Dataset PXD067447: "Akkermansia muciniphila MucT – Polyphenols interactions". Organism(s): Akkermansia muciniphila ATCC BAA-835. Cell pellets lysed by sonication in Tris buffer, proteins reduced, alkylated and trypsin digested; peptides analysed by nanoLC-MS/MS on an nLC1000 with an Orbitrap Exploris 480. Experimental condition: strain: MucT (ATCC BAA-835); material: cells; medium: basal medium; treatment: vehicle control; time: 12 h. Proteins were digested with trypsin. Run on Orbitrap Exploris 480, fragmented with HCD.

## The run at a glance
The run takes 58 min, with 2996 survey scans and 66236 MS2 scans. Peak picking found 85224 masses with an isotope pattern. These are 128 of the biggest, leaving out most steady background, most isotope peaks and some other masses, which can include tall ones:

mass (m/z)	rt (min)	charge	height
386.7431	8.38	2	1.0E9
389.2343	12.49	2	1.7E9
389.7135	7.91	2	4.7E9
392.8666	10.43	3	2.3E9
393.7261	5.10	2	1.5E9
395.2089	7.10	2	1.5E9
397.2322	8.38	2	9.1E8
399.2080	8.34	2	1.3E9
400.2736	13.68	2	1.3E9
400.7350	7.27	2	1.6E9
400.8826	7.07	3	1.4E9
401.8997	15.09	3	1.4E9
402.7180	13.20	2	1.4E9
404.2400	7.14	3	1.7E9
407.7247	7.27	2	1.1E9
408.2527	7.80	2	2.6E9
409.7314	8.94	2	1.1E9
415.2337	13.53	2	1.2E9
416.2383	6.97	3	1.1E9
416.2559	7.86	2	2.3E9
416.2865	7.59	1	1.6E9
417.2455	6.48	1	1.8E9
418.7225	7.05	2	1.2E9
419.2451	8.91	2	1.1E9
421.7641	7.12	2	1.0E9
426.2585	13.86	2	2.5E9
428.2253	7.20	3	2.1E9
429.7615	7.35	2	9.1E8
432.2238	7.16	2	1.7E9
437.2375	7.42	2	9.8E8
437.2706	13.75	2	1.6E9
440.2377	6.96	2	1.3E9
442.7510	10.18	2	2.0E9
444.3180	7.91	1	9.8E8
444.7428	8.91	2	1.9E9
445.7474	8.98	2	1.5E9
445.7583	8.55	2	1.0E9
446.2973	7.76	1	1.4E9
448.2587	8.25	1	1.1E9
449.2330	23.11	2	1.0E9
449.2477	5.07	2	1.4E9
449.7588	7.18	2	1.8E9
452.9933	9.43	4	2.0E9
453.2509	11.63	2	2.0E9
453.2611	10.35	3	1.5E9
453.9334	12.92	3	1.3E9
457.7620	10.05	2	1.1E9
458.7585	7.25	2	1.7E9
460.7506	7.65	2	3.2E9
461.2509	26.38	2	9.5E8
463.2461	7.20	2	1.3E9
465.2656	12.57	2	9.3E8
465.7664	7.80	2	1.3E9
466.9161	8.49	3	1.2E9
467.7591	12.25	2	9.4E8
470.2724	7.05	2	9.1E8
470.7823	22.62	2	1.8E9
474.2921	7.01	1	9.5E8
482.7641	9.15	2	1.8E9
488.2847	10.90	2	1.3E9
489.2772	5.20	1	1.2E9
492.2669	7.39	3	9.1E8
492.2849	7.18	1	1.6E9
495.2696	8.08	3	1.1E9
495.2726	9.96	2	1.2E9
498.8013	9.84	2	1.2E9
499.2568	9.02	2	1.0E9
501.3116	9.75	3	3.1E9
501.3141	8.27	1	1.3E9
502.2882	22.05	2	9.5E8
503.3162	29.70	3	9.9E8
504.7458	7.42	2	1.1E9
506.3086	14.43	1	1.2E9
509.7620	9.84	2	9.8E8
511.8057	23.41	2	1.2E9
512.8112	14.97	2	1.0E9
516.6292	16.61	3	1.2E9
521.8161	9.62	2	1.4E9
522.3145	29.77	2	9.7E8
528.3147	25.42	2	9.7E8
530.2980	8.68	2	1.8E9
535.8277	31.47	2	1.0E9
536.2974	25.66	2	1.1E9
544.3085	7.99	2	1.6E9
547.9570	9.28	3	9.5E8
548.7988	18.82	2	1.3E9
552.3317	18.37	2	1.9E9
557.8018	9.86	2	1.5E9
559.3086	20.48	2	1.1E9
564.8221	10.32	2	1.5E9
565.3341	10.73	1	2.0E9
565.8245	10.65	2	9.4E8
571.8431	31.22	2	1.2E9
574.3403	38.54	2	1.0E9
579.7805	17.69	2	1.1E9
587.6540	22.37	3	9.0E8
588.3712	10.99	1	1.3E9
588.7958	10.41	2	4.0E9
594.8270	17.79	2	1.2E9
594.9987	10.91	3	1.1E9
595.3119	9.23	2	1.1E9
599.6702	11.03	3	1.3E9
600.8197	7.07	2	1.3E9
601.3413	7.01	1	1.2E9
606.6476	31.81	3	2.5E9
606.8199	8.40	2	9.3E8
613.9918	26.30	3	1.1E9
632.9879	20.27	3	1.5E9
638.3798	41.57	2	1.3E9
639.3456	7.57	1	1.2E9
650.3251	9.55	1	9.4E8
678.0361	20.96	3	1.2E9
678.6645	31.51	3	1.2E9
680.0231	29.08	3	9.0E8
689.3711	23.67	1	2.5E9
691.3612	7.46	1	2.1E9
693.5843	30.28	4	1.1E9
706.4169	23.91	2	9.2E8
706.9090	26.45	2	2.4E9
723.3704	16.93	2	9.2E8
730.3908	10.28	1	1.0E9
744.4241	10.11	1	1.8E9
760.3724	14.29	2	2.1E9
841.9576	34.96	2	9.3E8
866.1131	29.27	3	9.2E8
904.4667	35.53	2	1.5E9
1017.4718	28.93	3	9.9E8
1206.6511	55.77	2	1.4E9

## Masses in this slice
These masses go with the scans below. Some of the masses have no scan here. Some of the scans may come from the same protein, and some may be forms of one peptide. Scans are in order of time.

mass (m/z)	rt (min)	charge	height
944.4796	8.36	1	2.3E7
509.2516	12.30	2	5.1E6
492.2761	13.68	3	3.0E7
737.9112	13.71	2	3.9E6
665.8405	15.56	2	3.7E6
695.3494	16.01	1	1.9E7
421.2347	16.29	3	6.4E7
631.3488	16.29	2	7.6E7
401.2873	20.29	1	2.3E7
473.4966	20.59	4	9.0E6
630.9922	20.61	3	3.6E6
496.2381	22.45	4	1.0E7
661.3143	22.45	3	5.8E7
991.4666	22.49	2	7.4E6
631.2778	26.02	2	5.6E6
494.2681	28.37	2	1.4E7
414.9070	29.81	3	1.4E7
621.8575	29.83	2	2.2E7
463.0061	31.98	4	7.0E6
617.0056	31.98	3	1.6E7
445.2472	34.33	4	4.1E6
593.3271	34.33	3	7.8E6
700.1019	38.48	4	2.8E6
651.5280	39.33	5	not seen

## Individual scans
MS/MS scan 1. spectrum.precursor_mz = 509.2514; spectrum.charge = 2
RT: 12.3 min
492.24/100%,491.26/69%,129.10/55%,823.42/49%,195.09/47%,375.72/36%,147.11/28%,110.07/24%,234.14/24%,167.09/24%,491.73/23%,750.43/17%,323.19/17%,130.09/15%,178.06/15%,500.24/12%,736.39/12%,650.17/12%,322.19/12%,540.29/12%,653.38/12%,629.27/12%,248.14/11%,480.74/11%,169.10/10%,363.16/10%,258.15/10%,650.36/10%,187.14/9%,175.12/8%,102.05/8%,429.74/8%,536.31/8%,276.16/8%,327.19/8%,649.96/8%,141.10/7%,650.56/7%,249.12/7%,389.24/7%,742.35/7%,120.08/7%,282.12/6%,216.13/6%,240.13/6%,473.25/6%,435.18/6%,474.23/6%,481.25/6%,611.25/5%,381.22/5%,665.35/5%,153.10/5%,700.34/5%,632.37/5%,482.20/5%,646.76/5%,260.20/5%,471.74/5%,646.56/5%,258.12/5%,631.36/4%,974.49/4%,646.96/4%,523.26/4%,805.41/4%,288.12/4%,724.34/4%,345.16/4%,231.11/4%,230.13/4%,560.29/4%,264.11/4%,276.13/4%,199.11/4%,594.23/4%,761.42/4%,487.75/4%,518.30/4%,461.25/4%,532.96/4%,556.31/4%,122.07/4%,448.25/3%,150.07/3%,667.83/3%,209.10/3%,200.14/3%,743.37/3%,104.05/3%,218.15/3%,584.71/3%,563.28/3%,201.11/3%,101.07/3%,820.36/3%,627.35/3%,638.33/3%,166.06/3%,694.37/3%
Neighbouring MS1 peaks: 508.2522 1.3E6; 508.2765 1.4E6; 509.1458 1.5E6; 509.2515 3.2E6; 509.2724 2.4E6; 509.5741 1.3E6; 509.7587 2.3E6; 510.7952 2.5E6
Plausible peptides:
#1 GHSAEFLEK (prob. 90%)
Ions assigned:
147.11 y1
276.16 y2
389.24 y3
536.31 y4
665.35 y5
736.39 y6
823.42 y7
480.74 y8(2+)
195.09 b2
282.12 b3
482.20 b5
629.27 b6
742.35 b7
129.10 y1-H2O
130.09 y1-NH3
258.15 y2-H2O
518.30 y4-H2O
805.41 y7-H2O
471.74 y8-H2O(2+)
264.11 b3-H2O
611.25 b6-H2O
724.34 b7-H2O
167.09 a2
500.24 parent-H2O(2+)
288.12 internal SAE
435.18 internal SAEF
102.05 immonium E
110.07 immonium H
120.08 immonium F

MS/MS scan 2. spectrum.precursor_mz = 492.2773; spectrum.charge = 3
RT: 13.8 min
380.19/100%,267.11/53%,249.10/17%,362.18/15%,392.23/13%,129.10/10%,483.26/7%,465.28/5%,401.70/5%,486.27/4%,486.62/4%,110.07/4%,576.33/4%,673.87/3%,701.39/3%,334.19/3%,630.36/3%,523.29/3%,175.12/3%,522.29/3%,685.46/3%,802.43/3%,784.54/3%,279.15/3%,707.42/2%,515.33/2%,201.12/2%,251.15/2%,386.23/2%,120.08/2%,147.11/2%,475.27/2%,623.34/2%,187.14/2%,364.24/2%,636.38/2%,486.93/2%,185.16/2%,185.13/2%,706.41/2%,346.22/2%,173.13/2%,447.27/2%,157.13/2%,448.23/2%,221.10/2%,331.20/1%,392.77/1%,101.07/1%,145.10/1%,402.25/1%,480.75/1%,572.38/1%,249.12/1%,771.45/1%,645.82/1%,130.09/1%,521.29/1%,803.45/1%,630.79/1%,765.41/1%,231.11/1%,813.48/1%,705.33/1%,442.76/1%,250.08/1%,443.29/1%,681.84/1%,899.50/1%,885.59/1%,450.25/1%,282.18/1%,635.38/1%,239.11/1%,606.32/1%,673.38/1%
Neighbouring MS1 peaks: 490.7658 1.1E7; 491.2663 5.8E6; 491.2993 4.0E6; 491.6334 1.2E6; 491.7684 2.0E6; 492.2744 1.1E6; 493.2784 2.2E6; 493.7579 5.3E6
Plausible peptides:
#1 GRFSKPTADLVQR (prob. 90%)
Ions assigned:
175.12 y1
402.25 y3
515.33 y4
630.36 y5
701.39 y6
802.43 y7
899.50 y8
450.25 y8(2+)
448.23 b4
576.33 b5
673.38 b6
480.75 b9(2+)
486.27 parent-H2O(3+)
101.07 immonium Q
120.08 immonium F

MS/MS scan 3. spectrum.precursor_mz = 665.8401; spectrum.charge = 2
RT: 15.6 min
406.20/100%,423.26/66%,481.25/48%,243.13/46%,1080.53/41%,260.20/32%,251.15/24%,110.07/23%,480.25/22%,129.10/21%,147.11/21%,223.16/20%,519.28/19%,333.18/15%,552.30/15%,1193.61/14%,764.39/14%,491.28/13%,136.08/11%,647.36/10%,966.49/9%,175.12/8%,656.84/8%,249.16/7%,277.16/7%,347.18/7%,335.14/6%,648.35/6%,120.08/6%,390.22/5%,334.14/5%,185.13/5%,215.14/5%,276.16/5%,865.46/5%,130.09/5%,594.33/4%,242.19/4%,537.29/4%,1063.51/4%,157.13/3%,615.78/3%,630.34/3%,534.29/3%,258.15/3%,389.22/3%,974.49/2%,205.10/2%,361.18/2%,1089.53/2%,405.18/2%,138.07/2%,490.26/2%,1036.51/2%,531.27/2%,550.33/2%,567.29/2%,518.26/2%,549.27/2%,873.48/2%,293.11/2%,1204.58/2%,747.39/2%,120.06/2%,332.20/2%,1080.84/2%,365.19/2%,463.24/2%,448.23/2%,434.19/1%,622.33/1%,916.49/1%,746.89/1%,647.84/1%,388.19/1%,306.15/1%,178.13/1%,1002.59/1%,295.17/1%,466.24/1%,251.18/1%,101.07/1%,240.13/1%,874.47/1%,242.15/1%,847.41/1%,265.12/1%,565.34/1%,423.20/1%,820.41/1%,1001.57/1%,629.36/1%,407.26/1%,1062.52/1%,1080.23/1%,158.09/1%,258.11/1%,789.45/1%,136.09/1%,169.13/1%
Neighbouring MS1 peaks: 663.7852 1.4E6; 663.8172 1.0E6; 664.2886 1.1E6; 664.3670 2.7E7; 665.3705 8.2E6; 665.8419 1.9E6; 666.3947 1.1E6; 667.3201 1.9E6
Plausible peptides:
#1 HLNTTPITYDR (prob. 99%)
Ions assigned:
175.12 y1
764.39 y6
966.49 y8
1080.53 y9
1193.61 y10
251.15 b2
365.19 b3
466.24 b4
567.29 b5
389.22 b7(2+)
158.09 y1-NH3
1062.52 y9-H2O
1063.51 y9-NH3
347.18 b3-H2O
448.23 b4-H2O
549.27 b5-H2O
223.16 a2
656.84 parent-H2O(2+)
110.07 immonium H
136.08 immonium Y

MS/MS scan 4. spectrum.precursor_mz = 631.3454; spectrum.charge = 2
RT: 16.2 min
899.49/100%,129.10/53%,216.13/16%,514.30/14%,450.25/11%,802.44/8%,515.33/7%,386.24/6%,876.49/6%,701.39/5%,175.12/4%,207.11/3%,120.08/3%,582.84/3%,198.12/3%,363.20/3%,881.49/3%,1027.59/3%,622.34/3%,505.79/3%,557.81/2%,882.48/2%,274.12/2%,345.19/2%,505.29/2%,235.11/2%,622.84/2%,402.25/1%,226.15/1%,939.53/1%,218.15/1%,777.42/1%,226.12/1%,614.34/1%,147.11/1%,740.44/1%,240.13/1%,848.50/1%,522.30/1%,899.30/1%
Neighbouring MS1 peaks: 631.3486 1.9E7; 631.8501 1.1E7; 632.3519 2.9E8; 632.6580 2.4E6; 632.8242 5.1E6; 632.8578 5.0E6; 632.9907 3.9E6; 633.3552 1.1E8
Relative to scan 2, this peptide measures about 213.13 Da lighter. The peaks in common include that scan's y1, y3, y4, y6, y7, y8 and y8(2+). Shifted by that mass: scan 2's b4 to 235.11 (b2 here).
Plausible peptides:
#1 FSKPTADLVQR (prob. 90%)
Ions assigned:
175.12 y1
402.25 y3
515.33 y4
701.39 y6
802.44 y7
899.49 y8
450.25 y8(2+)
1027.59 y9
514.30 y9(2+)
557.81 y10(2+)
235.11 b2
363.20 b3
881.49 y8-H2O
882.48 y8-NH3
505.29 y9-H2O(2+)
505.79 y9-NH3(2+)
345.19 b3-H2O
207.11 a2
622.34 parent-H2O(2+)
622.84 parent-NH3(2+)
198.12 internal SK-H2O
216.13 internal SK
226.15 internal KP
120.08 immonium F

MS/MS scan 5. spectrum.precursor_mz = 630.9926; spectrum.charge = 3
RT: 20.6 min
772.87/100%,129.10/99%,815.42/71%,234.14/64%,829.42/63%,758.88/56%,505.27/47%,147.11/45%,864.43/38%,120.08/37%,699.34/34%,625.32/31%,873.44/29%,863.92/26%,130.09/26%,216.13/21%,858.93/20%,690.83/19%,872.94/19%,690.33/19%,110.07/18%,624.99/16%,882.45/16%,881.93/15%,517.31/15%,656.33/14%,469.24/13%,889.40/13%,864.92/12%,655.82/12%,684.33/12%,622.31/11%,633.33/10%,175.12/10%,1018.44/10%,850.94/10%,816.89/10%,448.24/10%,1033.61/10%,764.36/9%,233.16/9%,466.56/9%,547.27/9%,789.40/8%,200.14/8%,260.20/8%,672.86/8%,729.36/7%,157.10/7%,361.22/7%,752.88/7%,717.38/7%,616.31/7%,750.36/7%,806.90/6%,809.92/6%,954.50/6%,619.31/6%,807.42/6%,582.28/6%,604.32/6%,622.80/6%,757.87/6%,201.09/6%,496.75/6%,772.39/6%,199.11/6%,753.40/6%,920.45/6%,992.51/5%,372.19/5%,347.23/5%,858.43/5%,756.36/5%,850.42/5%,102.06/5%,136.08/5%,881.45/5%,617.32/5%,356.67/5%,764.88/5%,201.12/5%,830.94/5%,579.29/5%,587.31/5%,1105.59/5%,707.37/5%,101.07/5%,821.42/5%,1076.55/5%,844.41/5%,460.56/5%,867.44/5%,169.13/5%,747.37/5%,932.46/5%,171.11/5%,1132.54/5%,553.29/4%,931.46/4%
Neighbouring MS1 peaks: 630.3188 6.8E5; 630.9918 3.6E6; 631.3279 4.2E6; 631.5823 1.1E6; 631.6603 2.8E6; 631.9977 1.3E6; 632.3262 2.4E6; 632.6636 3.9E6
Plausible peptides:
#1 FNREHPRPFESFISK (prob. 99%)
Ions assigned:
147.11 y1
234.14 y2
347.23 y3
954.50 y8
672.86 y11(2+)
547.27 b4
684.33 b5
469.24 b7(2+)
655.82 b10(2+)
699.34 b11(2+)
772.87 b12(2+)
829.42 b13(2+)
872.94 b14(2+)
129.10 y1-H2O
130.09 y1-NH3
216.13 y2-H2O
920.45 b7-NH3
690.33 b11-H2O(2+)
690.83 b11-NH3(2+)
764.36 b12-NH3(2+)
863.92 b14-H2O(2+)
864.43 b14-NH3(2+)
656.33 a5
624.99 parent-H2O(3+)
625.32 parent-NH3(3+)
201.12 internal IS
102.06 immonium E
110.07 immonium H
120.08 immonium F
873.44 b14(2+) 13C
Likely interfering peptide: GVPMHKALANEIKEAANNQGSSVR (4+), giving b2 157.10, y1 175.12, y3 361.22, y5 505.27, y9 932.46, y11 1132.54

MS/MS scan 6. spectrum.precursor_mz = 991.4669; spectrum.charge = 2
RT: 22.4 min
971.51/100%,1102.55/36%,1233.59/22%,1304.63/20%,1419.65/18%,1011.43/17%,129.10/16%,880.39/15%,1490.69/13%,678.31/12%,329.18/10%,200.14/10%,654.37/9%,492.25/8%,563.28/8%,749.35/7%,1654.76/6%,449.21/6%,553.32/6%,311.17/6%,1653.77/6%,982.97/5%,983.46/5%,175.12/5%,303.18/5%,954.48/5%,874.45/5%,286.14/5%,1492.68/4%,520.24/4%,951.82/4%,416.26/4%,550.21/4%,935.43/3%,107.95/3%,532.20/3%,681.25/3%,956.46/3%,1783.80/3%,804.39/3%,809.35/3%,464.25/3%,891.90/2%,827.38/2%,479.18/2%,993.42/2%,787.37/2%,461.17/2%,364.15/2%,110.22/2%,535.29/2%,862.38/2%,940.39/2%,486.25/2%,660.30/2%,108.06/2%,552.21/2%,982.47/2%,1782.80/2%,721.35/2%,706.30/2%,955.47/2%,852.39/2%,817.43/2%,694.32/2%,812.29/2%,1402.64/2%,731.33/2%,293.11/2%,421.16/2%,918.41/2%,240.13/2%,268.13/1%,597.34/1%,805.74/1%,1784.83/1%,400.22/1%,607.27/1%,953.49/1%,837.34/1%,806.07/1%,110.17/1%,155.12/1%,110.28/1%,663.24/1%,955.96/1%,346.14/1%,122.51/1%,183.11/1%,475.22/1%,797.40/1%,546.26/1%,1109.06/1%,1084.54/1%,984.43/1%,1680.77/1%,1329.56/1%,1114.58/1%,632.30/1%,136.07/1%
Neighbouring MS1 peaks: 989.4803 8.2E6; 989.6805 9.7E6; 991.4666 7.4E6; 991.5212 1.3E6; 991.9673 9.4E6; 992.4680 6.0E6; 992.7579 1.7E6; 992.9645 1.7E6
Plausible peptides:
#1 AKEYADAMMPGYTHLQR (prob. 99%)
Ions assigned:
175.12 y1
303.18 y2
416.26 y3
553.32 y4
654.37 y5
817.43 y6
874.45 y7
971.51 y8
486.25 y8(2+)
1102.55 y9
1233.59 y10
1304.63 y11
1419.65 y12
1490.69 y13
1653.77 y14
827.38 y14(2+)
1782.80 y15
891.90 y15(2+)
955.96 y16(2+)
200.14 b2
329.18 b3
492.25 b4
563.28 b5
678.31 b6
749.35 b7
880.39 b8
1011.43 b9
953.49 y8-H2O
954.48 y8-NH3
1084.54 y9-H2O
1402.64 y12-NH3
183.11 b2-NH3
311.17 b3-H2O
475.22 b4-NH3
546.26 b5-NH3
660.30 b6-H2O
731.33 b7-H2O
862.38 b8-H2O
993.42 b9-H2O
706.30 b13-H2O(2+)
464.25 a4
535.29 a5
721.35 a7
852.39 a8
982.47 parent-H2O(2+)
293.11 internal EY
346.14 internal EYA-H2O
364.15 internal EYA
479.18 internal EYAD
136.07 immonium Y
1654.76 y14 13C
1783.80 y15 13C

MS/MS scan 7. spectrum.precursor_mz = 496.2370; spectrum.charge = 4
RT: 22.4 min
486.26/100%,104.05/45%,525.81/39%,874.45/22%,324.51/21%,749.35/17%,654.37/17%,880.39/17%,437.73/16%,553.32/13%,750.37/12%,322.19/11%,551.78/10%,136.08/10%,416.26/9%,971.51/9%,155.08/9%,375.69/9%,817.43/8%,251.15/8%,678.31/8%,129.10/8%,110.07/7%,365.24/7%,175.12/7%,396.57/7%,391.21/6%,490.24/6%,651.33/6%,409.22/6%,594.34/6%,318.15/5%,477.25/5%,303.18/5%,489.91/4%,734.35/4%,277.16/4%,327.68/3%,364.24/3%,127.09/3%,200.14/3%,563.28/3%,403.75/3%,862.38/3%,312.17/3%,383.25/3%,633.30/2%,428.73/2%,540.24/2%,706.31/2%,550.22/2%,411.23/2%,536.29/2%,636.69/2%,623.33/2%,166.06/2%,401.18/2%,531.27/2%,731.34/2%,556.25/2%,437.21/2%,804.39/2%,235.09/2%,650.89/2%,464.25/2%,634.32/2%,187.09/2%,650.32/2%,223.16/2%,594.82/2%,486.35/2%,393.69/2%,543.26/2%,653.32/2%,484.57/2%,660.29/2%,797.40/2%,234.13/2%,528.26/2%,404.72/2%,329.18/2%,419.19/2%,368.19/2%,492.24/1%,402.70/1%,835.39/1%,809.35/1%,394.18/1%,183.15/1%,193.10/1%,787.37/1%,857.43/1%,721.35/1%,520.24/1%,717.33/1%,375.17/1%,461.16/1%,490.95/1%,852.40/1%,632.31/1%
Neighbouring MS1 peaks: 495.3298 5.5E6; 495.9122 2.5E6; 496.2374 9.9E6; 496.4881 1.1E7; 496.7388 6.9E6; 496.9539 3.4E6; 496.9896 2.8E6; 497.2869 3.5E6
Same neutral mass as scan 6, in a different charge state and at about the same time. Shared peaks include scan 6's y2, y3, y4, y5, y6, y7, y8 and y8(2+).
Plausible peptides:
#1 AKEYADAMMPGYTHLQR (prob. 99%)
Ions assigned:
175.12 y1
303.18 y2
416.26 y3
553.32 y4
277.16 y4(2+)
654.37 y5
327.68 y5(2+)
817.43 y6
409.22 y6(2+)
874.45 y7
437.73 y7(2+)
971.51 y8
486.26 y8(2+)
324.51 y8(3+)
551.78 y9(2+)
368.19 y9(3+)
200.14 b2
329.18 b3
492.24 b4
563.28 b5
678.31 b6
749.35 b7
880.39 b8
536.29 y4-NH3
857.43 y7-NH3
428.73 y7-H2O(2+)
477.25 y8-H2O(2+)
543.26 y9-NH3(2+)
731.34 b7-H2O
862.38 b8-H2O
706.31 b13-H2O(2+)
721.35 a7
852.40 a8
127.09 internal PG-CO
155.08 internal PG
223.16 internal HL-CO
251.15 internal HL
318.15 internal PGY
419.19 internal PGYT
556.25 internal PGYTH
104.05 immonium M
110.07 immonium H
136.08 immonium Y

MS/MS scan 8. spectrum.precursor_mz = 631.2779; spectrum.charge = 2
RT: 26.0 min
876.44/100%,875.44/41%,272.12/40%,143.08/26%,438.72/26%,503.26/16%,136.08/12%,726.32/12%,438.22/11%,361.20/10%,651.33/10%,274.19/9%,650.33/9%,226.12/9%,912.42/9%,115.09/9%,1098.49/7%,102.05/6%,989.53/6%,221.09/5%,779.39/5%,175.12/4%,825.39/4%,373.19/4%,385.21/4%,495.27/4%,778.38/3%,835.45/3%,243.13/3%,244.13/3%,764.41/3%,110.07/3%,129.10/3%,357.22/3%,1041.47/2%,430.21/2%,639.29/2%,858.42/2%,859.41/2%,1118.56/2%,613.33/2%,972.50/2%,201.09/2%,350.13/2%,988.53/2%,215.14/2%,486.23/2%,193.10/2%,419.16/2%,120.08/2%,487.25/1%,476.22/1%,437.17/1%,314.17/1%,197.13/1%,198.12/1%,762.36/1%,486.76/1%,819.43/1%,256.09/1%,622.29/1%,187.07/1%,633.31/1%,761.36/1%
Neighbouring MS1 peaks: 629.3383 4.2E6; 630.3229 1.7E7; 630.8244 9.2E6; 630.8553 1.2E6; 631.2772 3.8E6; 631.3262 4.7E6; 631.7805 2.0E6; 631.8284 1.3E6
Plausible peptides:
#1 YGESVSYDWR (prob. 99%)
Ions assigned:
175.12 y1
361.20 y2
476.22 y3
639.29 y4
726.32 y5
825.39 y6
912.42 y7
1041.47 y8
1098.49 y9
221.09 b2
350.13 b3
437.17 b4
419.16 b4-H2O
193.10 a2
102.05 immonium E
136.08 immonium Y
Likely interfering peptide: AAELPQFPGSSR (2+), giving b2 143.08, b3 272.12, b4 385.21, y5 503.26, y6 650.33, y7 778.38, y8 875.44

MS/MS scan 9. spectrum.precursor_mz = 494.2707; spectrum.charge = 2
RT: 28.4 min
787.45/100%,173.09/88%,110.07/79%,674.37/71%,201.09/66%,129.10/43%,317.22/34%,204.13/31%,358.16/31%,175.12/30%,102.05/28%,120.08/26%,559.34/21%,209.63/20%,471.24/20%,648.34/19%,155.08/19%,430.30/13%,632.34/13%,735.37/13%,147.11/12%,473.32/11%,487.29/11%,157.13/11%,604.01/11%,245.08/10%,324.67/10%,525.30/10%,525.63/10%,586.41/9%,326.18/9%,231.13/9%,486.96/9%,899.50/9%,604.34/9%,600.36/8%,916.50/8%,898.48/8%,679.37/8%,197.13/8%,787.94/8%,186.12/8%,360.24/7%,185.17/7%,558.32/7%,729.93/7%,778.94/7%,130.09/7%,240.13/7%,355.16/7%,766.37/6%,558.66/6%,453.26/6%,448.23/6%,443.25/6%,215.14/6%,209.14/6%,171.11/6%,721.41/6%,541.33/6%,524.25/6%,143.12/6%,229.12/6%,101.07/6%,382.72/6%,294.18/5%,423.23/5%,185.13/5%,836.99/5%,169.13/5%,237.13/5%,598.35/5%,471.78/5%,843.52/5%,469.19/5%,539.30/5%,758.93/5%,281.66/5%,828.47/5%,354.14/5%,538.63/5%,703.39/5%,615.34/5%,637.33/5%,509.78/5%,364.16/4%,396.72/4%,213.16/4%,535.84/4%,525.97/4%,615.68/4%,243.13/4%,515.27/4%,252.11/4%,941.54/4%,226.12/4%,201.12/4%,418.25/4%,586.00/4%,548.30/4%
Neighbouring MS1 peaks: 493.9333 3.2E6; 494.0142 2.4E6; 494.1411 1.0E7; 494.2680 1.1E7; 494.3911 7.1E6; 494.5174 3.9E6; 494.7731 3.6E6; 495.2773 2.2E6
Plausible peptides:
#1 AEIDEILGK (prob. 99%)
Ions assigned:
147.11 y1
204.13 y2
317.22 y3
430.30 y4
559.34 y5
674.37 y6
787.45 y7
916.50 y8
201.09 b2
129.10 y1-H2O
130.09 y1-NH3
186.12 y2-H2O
541.33 y5-H2O
898.48 y8-H2O
173.09 a2
358.16 internal EID
471.24 internal IDEI
102.05 immonium E

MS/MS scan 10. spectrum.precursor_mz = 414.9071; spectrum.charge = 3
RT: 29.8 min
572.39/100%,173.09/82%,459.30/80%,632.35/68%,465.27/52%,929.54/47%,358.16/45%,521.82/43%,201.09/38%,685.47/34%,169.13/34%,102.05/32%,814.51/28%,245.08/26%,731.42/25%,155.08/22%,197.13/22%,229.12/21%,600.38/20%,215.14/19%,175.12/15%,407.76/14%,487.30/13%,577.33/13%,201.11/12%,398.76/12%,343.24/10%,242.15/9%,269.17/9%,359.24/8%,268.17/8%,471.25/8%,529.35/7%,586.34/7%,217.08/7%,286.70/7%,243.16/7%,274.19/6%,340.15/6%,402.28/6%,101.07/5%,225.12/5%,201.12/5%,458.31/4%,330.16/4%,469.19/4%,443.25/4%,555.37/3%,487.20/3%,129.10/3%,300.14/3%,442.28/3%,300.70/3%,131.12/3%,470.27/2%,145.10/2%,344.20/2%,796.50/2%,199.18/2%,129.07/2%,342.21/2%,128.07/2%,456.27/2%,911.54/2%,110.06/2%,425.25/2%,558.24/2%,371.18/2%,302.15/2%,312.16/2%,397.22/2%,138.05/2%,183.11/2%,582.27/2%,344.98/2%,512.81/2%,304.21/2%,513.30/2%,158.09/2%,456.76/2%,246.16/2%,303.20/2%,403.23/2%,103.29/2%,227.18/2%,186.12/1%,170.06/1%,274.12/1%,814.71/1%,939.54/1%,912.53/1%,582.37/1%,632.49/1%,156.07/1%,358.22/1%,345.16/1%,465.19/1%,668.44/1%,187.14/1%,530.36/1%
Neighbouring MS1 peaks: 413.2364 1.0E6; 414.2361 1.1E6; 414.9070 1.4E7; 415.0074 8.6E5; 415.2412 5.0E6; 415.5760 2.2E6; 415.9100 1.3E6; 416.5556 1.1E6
Relative to scan 9, this peptide measures about 255.17 Da heavier. Recurring here: scan 9's b2. Moved by the same mass: scan 9's y1 to 402.28 (y3 here), y2 to 459.30 (y4 here), y3 to 572.39 (y5 here), y4 to 685.47 (y6 here), y5 to 814.51 (y7 here).
Plausible peptides:
#1 AEIDEILGKVR (prob. 99%)
Ions assigned:
175.12 y1
274.19 y2
402.28 y3
459.30 y4
572.39 y5
286.70 y5(2+)
685.47 y6
343.24 y6(2+)
814.51 y7
407.76 y7(2+)
929.54 y8
465.27 y8(2+)
521.82 y9(2+)
586.34 y10(2+)
201.09 b2
558.24 b5
158.09 y1-NH3
442.28 y4-NH3
555.37 y5-NH3
668.44 y6-NH3
796.50 y7-H2O
398.76 y7-H2O(2+)
911.54 y8-H2O
456.27 y8-H2O(2+)
456.76 y8-NH3(2+)
512.81 y9-H2O(2+)
513.30 y9-NH3(2+)
577.33 y10-H2O(2+)
173.09 a2
186.12 internal GK
199.18 internal IL-CO
201.12 internal ID-CO
217.08 internal DE-CO
227.18 internal IL
229.12 internal ID
245.08 internal DE
340.15 internal EID-H2O
358.16 internal EID
471.25 internal IDEI
487.20 internal EIDE
102.05 immonium E

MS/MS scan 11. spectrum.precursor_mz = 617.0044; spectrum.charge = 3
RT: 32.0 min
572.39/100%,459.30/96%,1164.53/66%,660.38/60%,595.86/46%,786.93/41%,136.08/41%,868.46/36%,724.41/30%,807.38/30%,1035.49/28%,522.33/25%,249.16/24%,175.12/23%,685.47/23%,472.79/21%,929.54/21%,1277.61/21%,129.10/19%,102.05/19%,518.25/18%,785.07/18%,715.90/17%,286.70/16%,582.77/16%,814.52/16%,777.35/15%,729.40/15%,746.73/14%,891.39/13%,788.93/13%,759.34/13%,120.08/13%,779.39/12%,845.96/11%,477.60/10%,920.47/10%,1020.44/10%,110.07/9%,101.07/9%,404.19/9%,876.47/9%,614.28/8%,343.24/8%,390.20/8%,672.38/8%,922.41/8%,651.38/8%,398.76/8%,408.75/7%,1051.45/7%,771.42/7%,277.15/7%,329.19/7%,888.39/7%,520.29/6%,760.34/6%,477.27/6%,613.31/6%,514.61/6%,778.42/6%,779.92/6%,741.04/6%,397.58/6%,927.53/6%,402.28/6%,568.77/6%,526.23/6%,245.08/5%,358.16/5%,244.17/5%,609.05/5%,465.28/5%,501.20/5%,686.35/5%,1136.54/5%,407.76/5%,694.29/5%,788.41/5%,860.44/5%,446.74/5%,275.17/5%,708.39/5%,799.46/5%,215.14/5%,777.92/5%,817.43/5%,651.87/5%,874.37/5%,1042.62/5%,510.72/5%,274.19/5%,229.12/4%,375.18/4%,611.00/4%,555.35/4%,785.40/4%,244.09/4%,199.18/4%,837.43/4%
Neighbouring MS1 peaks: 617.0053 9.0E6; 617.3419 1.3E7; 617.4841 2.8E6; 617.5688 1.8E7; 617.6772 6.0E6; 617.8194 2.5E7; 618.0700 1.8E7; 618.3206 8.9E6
Relative to scan 10, the neutral mass is about 606.29 Da heavier. Shared peaks include that scan's y5, y5(2+), y6, y6(2+), y7, y7(2+), y8 and y8(2+). Shifted by that mass: scan 10's b2 to 807.38 (b6 here), b5 to 1164.53 (b9 here).
Plausible peptides:
#1 LYC(+71.04)RAEIDEILGKVR (prob. 70%)
Ions assigned:
175.12 y1
274.19 y2
402.28 y3
459.30 y4
572.39 y5
286.70 y5(2+)
685.47 y6
343.24 y6(2+)
814.52 y7
407.76 y7(2+)
929.54 y8
465.28 y8(2+)
1042.62 y9
786.93 y13(2+)
868.46 y14(2+)
277.15 b2
807.38 b6
404.19 b6(2+)
920.47 b7
1035.49 b8
518.25 b8(2+)
1164.53 b9
582.77 b9(2+)
1277.61 b10
788.41 b13(2+)
398.76 y7-H2O(2+)
778.42 y13-NH3(2+)
249.16 a2
1136.54 a9
611.00 parent-H2O(3+)
229.12 internal ID
245.08 internal DE
358.16 internal EID
102.05 immonium E
136.08 immonium Y

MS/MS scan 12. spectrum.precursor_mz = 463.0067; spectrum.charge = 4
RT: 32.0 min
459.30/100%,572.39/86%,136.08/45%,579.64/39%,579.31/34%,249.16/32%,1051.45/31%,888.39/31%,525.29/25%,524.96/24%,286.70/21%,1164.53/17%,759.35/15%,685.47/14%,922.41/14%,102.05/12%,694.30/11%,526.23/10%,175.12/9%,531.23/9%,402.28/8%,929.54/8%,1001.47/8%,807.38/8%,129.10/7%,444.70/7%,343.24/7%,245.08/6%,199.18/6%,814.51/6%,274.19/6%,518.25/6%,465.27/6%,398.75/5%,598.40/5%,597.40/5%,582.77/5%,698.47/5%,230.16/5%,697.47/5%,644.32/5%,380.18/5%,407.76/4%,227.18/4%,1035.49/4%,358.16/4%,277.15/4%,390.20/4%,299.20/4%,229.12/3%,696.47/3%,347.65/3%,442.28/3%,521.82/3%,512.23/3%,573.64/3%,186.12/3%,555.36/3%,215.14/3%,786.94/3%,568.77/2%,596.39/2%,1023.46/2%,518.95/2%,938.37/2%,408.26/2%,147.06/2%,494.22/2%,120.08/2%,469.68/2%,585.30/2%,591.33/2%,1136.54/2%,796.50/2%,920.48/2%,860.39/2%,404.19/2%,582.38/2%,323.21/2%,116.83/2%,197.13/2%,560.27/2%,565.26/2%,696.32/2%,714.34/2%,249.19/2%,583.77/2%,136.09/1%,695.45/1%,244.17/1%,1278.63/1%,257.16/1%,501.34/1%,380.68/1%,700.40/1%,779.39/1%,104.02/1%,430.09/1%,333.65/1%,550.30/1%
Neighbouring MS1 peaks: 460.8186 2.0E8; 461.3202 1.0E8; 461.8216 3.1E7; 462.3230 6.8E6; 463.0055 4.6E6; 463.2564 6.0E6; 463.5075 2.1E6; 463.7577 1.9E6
Compared with scan 10, this peptide measures about 606.30 Da heavier. Recurring here: that scan's y5(2+), y6, y6(2+), y7, y7(2+), y8, y8(2+) and y9(2+). Moved by the same mass: that scan's b2 to 807.38 (b6 here), b5 to 1164.53 (b9 here).
Plausible peptides:
#1 LYC(+71.04)RAEIDEILGKVR (prob. 70%)
Ions assigned:
175.12 y1
274.19 y2
402.28 y3
459.30 y4
230.16 y4(2+)
572.39 y5
286.70 y5(2+)
685.47 y6
343.24 y6(2+)
814.51 y7
407.76 y7(2+)
929.54 y8
465.27 y8(2+)
521.82 y9(2+)
786.94 y13(2+)
524.96 y13(3+)
579.31 y14(3+)
277.15 b2
807.38 b6
404.19 b6(2+)
1035.49 b8
518.25 b8(2+)
1164.53 b9
582.77 b9(2+)
257.16 y2-NH3
442.28 y4-NH3
555.36 y5-NH3
796.50 y7-H2O
398.75 y7-H2O(2+)
249.16 a2
779.39 a6
1136.54 a9
186.12 internal GK
199.18 internal IL-CO
227.18 internal IL
229.12 internal ID
245.08 internal DE
358.16 internal EID
494.22 internal YC(+71.04)R
531.23 internal C(+71.04)RAE
565.26 internal YC(+71.04)RA
102.05 immonium E
136.08 immonium Y
525.29 y13(3+) 13C
579.64 y14(3+) 13C

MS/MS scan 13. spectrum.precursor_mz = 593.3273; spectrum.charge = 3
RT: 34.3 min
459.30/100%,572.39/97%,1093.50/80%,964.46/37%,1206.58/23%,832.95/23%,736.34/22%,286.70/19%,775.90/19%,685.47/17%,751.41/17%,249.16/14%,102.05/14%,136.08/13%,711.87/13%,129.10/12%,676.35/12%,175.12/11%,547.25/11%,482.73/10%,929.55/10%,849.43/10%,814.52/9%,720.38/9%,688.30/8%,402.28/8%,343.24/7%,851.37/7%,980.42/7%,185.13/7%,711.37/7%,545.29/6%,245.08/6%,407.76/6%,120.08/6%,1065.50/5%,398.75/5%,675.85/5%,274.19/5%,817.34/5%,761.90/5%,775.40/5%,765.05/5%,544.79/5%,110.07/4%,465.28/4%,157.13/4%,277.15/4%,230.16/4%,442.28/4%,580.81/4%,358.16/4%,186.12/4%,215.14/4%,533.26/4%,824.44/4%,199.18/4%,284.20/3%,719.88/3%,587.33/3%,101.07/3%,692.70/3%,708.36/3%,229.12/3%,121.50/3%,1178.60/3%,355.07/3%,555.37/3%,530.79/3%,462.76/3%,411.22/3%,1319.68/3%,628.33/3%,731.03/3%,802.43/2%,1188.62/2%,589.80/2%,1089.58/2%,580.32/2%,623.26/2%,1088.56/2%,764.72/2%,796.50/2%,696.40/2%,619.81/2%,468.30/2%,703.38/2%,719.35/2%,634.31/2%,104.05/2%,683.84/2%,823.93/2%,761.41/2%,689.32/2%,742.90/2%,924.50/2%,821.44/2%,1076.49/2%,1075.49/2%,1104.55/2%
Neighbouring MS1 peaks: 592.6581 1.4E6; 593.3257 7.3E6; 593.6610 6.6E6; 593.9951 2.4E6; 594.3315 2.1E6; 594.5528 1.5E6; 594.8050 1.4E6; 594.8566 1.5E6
Relative to scan 10, this peptide measures about 535.26 Da heavier. The peaks in common include scan 10's y5, y5(2+), y6, y6(2+), y7, y7(2+), y8 and y8(2+). Moved by the same mass: that scan's b2 to 736.34 (b6 here), b5 to 1093.50 (b9 here).
Plausible peptides:
#1 LYCRAEIDEILGKVR (prob. 99%)
Ions assigned:
175.12 y1
274.19 y2
402.28 y3
459.30 y4
230.16 y4(2+)
572.39 y5
286.70 y5(2+)
685.47 y6
343.24 y6(2+)
814.52 y7
407.76 y7(2+)
929.55 y8
465.28 y8(2+)
751.41 y13(2+)
832.95 y14(2+)
277.15 b2
736.34 b6
849.43 b7
964.46 b8
482.73 b8(2+)
1093.50 b9
547.25 b9(2+)
1206.58 b10
1319.68 b11
802.43 b14(2+)
442.28 y4-NH3
555.37 y5-NH3
796.50 y7-H2O
398.75 y7-H2O(2+)
742.90 y13-NH3(2+)
823.93 y14-H2O(2+)
1075.49 b9-H2O
249.16 a2
821.44 a7
1065.50 a9
587.33 parent-H2O(3+)
186.12 internal GK
229.12 internal ID
245.08 internal DE
284.20 internal ILG
358.16 internal EID
102.05 immonium E
136.08 immonium Y

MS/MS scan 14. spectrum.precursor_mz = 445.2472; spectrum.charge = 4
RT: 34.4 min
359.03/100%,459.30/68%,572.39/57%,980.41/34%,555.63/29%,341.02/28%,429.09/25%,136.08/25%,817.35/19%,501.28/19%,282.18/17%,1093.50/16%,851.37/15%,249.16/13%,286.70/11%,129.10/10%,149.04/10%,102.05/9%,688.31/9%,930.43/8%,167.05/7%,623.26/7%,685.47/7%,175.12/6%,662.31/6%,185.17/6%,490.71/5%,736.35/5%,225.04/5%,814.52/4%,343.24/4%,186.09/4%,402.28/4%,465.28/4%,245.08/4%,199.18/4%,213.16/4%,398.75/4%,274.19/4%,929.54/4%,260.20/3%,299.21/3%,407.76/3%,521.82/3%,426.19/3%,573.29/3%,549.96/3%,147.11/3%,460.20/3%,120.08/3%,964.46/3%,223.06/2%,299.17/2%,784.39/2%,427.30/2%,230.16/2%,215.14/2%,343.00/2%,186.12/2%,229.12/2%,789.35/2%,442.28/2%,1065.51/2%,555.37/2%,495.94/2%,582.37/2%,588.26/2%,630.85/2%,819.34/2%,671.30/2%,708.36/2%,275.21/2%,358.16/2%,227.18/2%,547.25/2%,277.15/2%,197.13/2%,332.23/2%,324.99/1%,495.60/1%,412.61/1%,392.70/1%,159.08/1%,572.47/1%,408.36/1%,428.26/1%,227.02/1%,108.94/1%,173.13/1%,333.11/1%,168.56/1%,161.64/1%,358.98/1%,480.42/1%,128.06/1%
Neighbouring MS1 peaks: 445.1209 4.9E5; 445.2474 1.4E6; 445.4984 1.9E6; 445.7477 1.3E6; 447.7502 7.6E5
Same neutral mass as scan 13, in a different charge state and at about the same time. Shared peaks include that scan's y5, y5(2+), y6, y6(2+), y7, y7(2+), y8 and y8(2+).
Plausible peptides:
#1 LYCRAEIDEILGKVR (prob. 99%)
Ions assigned:
175.12 y1
274.19 y2
402.28 y3
459.30 y4
230.16 y4(2+)
572.39 y5
286.70 y5(2+)
685.47 y6
343.24 y6(2+)
814.52 y7
407.76 y7(2+)
929.54 y8
465.28 y8(2+)
521.82 y9(2+)
501.28 y13(3+)
555.63 y14(3+)
277.15 b2
736.35 b6
964.46 b8
1093.50 b9
547.25 b9(2+)
442.28 y4-NH3
555.37 y5-NH3
398.75 y7-H2O(2+)
249.16 a2
1065.51 a9
186.12 internal GK
199.18 internal IL-CO
227.18 internal IL
229.12 internal ID
245.08 internal DE
299.21 internal LGK
358.16 internal EID
460.20 internal CRAE
102.05 immonium E
136.08 immonium Y

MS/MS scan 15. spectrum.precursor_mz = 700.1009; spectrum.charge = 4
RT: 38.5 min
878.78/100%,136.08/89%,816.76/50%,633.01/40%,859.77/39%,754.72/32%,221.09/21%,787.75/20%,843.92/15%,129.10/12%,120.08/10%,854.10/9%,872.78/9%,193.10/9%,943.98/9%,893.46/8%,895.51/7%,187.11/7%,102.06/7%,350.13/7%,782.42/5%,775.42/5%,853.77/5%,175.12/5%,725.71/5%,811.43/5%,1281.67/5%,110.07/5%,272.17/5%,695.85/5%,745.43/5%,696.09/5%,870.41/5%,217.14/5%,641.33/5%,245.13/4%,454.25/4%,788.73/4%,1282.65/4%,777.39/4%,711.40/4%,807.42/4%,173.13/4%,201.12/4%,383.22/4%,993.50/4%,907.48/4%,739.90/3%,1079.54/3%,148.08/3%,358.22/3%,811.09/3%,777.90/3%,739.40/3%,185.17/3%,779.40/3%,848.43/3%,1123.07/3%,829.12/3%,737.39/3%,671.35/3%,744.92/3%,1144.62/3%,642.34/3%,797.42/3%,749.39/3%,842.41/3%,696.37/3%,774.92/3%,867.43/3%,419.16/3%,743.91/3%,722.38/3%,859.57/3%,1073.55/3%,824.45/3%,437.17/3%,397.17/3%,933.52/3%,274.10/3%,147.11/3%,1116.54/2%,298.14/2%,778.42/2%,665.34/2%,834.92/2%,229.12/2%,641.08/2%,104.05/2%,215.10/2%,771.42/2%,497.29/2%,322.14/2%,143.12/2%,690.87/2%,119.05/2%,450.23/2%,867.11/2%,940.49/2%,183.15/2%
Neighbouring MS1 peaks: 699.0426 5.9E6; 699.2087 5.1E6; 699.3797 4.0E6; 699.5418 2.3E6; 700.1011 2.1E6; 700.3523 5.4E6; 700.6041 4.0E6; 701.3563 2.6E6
Relative to scan 8, the neutral mass is about 1535.83 Da heavier. The peaks in common include that scan's b2, b3, b4 and y1.
Plausible peptides:
#1 YGESVSYDWRLFRQDIAGSIAHAR (prob. 99%)
Ions assigned:
175.12 y1
383.22 y3
454.25 y4
711.40 y7
782.42 y8
895.51 y9
633.01 y16(3+)
671.35 y17(3+)
725.71 y18(3+)
754.72 y19(3+)
787.75 y20(3+)
816.76 y21(3+)
859.77 y22(3+)
878.78 y23(3+)
221.09 b2
350.13 b3
437.17 b4
993.50 y10-NH3
940.49 y16-NH3(2+)
1079.54 y18-NH3(2+)
1123.07 y19-NH3(2+)
419.16 b4-H2O
193.10 a2
322.14 a3
695.85 parent-NH3(4+)
173.13 internal SI-CO
187.11 internal SV
201.12 internal SI
229.12 internal DI
274.10 internal GES
102.06 immonium E
110.07 immonium H
120.08 immonium F
136.08 immonium Y

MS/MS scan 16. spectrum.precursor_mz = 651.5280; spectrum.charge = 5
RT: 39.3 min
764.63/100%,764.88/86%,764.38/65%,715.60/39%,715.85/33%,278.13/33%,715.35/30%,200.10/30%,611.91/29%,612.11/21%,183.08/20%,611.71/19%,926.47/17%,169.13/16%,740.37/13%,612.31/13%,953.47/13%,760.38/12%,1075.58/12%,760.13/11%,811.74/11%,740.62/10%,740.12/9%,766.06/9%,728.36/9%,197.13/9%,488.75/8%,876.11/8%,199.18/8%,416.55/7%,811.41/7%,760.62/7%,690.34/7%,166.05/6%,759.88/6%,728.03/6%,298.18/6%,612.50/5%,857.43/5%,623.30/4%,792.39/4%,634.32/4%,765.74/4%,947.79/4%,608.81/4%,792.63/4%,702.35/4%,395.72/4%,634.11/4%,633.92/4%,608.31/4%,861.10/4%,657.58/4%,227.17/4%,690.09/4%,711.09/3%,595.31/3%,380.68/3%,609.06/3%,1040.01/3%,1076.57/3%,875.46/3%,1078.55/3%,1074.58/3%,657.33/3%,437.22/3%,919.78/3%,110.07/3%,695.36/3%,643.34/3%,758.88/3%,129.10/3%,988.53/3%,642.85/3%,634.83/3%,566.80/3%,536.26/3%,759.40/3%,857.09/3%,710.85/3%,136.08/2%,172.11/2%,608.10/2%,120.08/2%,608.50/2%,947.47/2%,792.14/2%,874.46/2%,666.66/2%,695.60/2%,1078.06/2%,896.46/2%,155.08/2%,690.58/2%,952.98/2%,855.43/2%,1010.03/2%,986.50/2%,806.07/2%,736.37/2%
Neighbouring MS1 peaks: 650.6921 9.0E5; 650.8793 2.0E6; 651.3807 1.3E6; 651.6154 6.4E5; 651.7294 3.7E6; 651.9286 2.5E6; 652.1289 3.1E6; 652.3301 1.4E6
Plausible peptides:
#1 AQPVTMGHHLLAYVEMLDRDADRLKDCR (prob. 99%)
Ions assigned:
278.13 y2
395.72 y6(2+)
488.75 y8(2+)
416.55 y10(3+)
536.26 y13(3+)
612.31 y15(3+)
666.66 y16(3+)
690.34 y17(3+)
728.03 y18(3+)
811.41 y20(3+)
857.09 y21(3+)
876.11 y22(3+)
919.78 y23(3+)
953.47 y24(3+)
986.50 y25(3+)
611.71 y26(5+)
200.10 b2
183.08 b2-NH3
172.11 a2
110.07 immonium H
136.08 immonium Y
611.91 y26(5+) 13C
612.11 y26(5+) 13C2
728.36 y18(3+) 13C
811.74 y20(3+) 13C
857.43 y21(3+) 13C

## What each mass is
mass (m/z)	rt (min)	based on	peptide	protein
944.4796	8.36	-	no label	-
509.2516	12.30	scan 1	GHSAEFLEK	Polysaccharide pyruvyl transferase domain-containing protein (B2UPM6)
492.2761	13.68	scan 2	GRFSKPTADLVQR	argH
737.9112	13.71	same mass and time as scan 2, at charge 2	GRFSKPTADLVQR	argH
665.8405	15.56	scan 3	HLNTTPITYDR	Polysaccharide pyruvyl transferase domain-containing protein (B2UPM6)
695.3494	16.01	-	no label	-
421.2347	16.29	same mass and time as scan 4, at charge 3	FSKPTADLVQR	argH
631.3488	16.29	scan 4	FSKPTADLVQR	argH
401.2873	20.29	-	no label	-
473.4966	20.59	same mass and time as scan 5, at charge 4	FNREHPRPFESFISK	Polysaccharide pyruvyl transferase domain-containing protein (B2UPM6)
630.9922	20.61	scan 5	FNREHPRPFESFISK	Polysaccharide pyruvyl transferase domain-containing protein (B2UPM6)
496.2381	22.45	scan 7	AKEYADAMMPGYTHLQR	argH
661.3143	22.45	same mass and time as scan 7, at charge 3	AKEYADAMMPGYTHLQR	argH
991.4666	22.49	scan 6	AKEYADAMMPGYTHLQR	argH
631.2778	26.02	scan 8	YGESVSYDWR	argH
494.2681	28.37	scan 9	AEIDEILGK	argH
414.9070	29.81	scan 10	AEIDEILGKVR	argH
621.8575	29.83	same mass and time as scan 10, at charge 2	AEIDEILGKVR	argH
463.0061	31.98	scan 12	LYC(+71.04)RAEIDEILGKVR (uncertain)	argH, if the peptide is right
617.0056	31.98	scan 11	LYC(+71.04)RAEIDEILGKVR (uncertain)	argH, if the peptide is right
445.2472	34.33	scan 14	LYCRAEIDEILGKVR	argH
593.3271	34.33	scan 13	LYCRAEIDEILGKVR	argH
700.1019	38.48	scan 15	YGESVSYDWRLFRQDIAGSIAHAR	argH
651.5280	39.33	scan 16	AQPVTMGHHLLAYVEMLDRDADRLKDCR	argH

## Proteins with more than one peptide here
- Scans 1, 3 and 5: 3 peptides of Polysaccharide pyruvyl transferase domain-containing protein (Amuc_2095, B2UPM6). These scans cover residues 94-119 and 376-384 of its 394 residues.
- Scans 2, 4, 6, 7, 8, 9, 10, 13, 14, 15 and 16: 9 peptides of Argininosuccinate lyase (argH, B2UQD9). These scans cover residues 7-43, 119-133 and 143-187 of its 458 residues. Scans 11 and 12 may belong here too.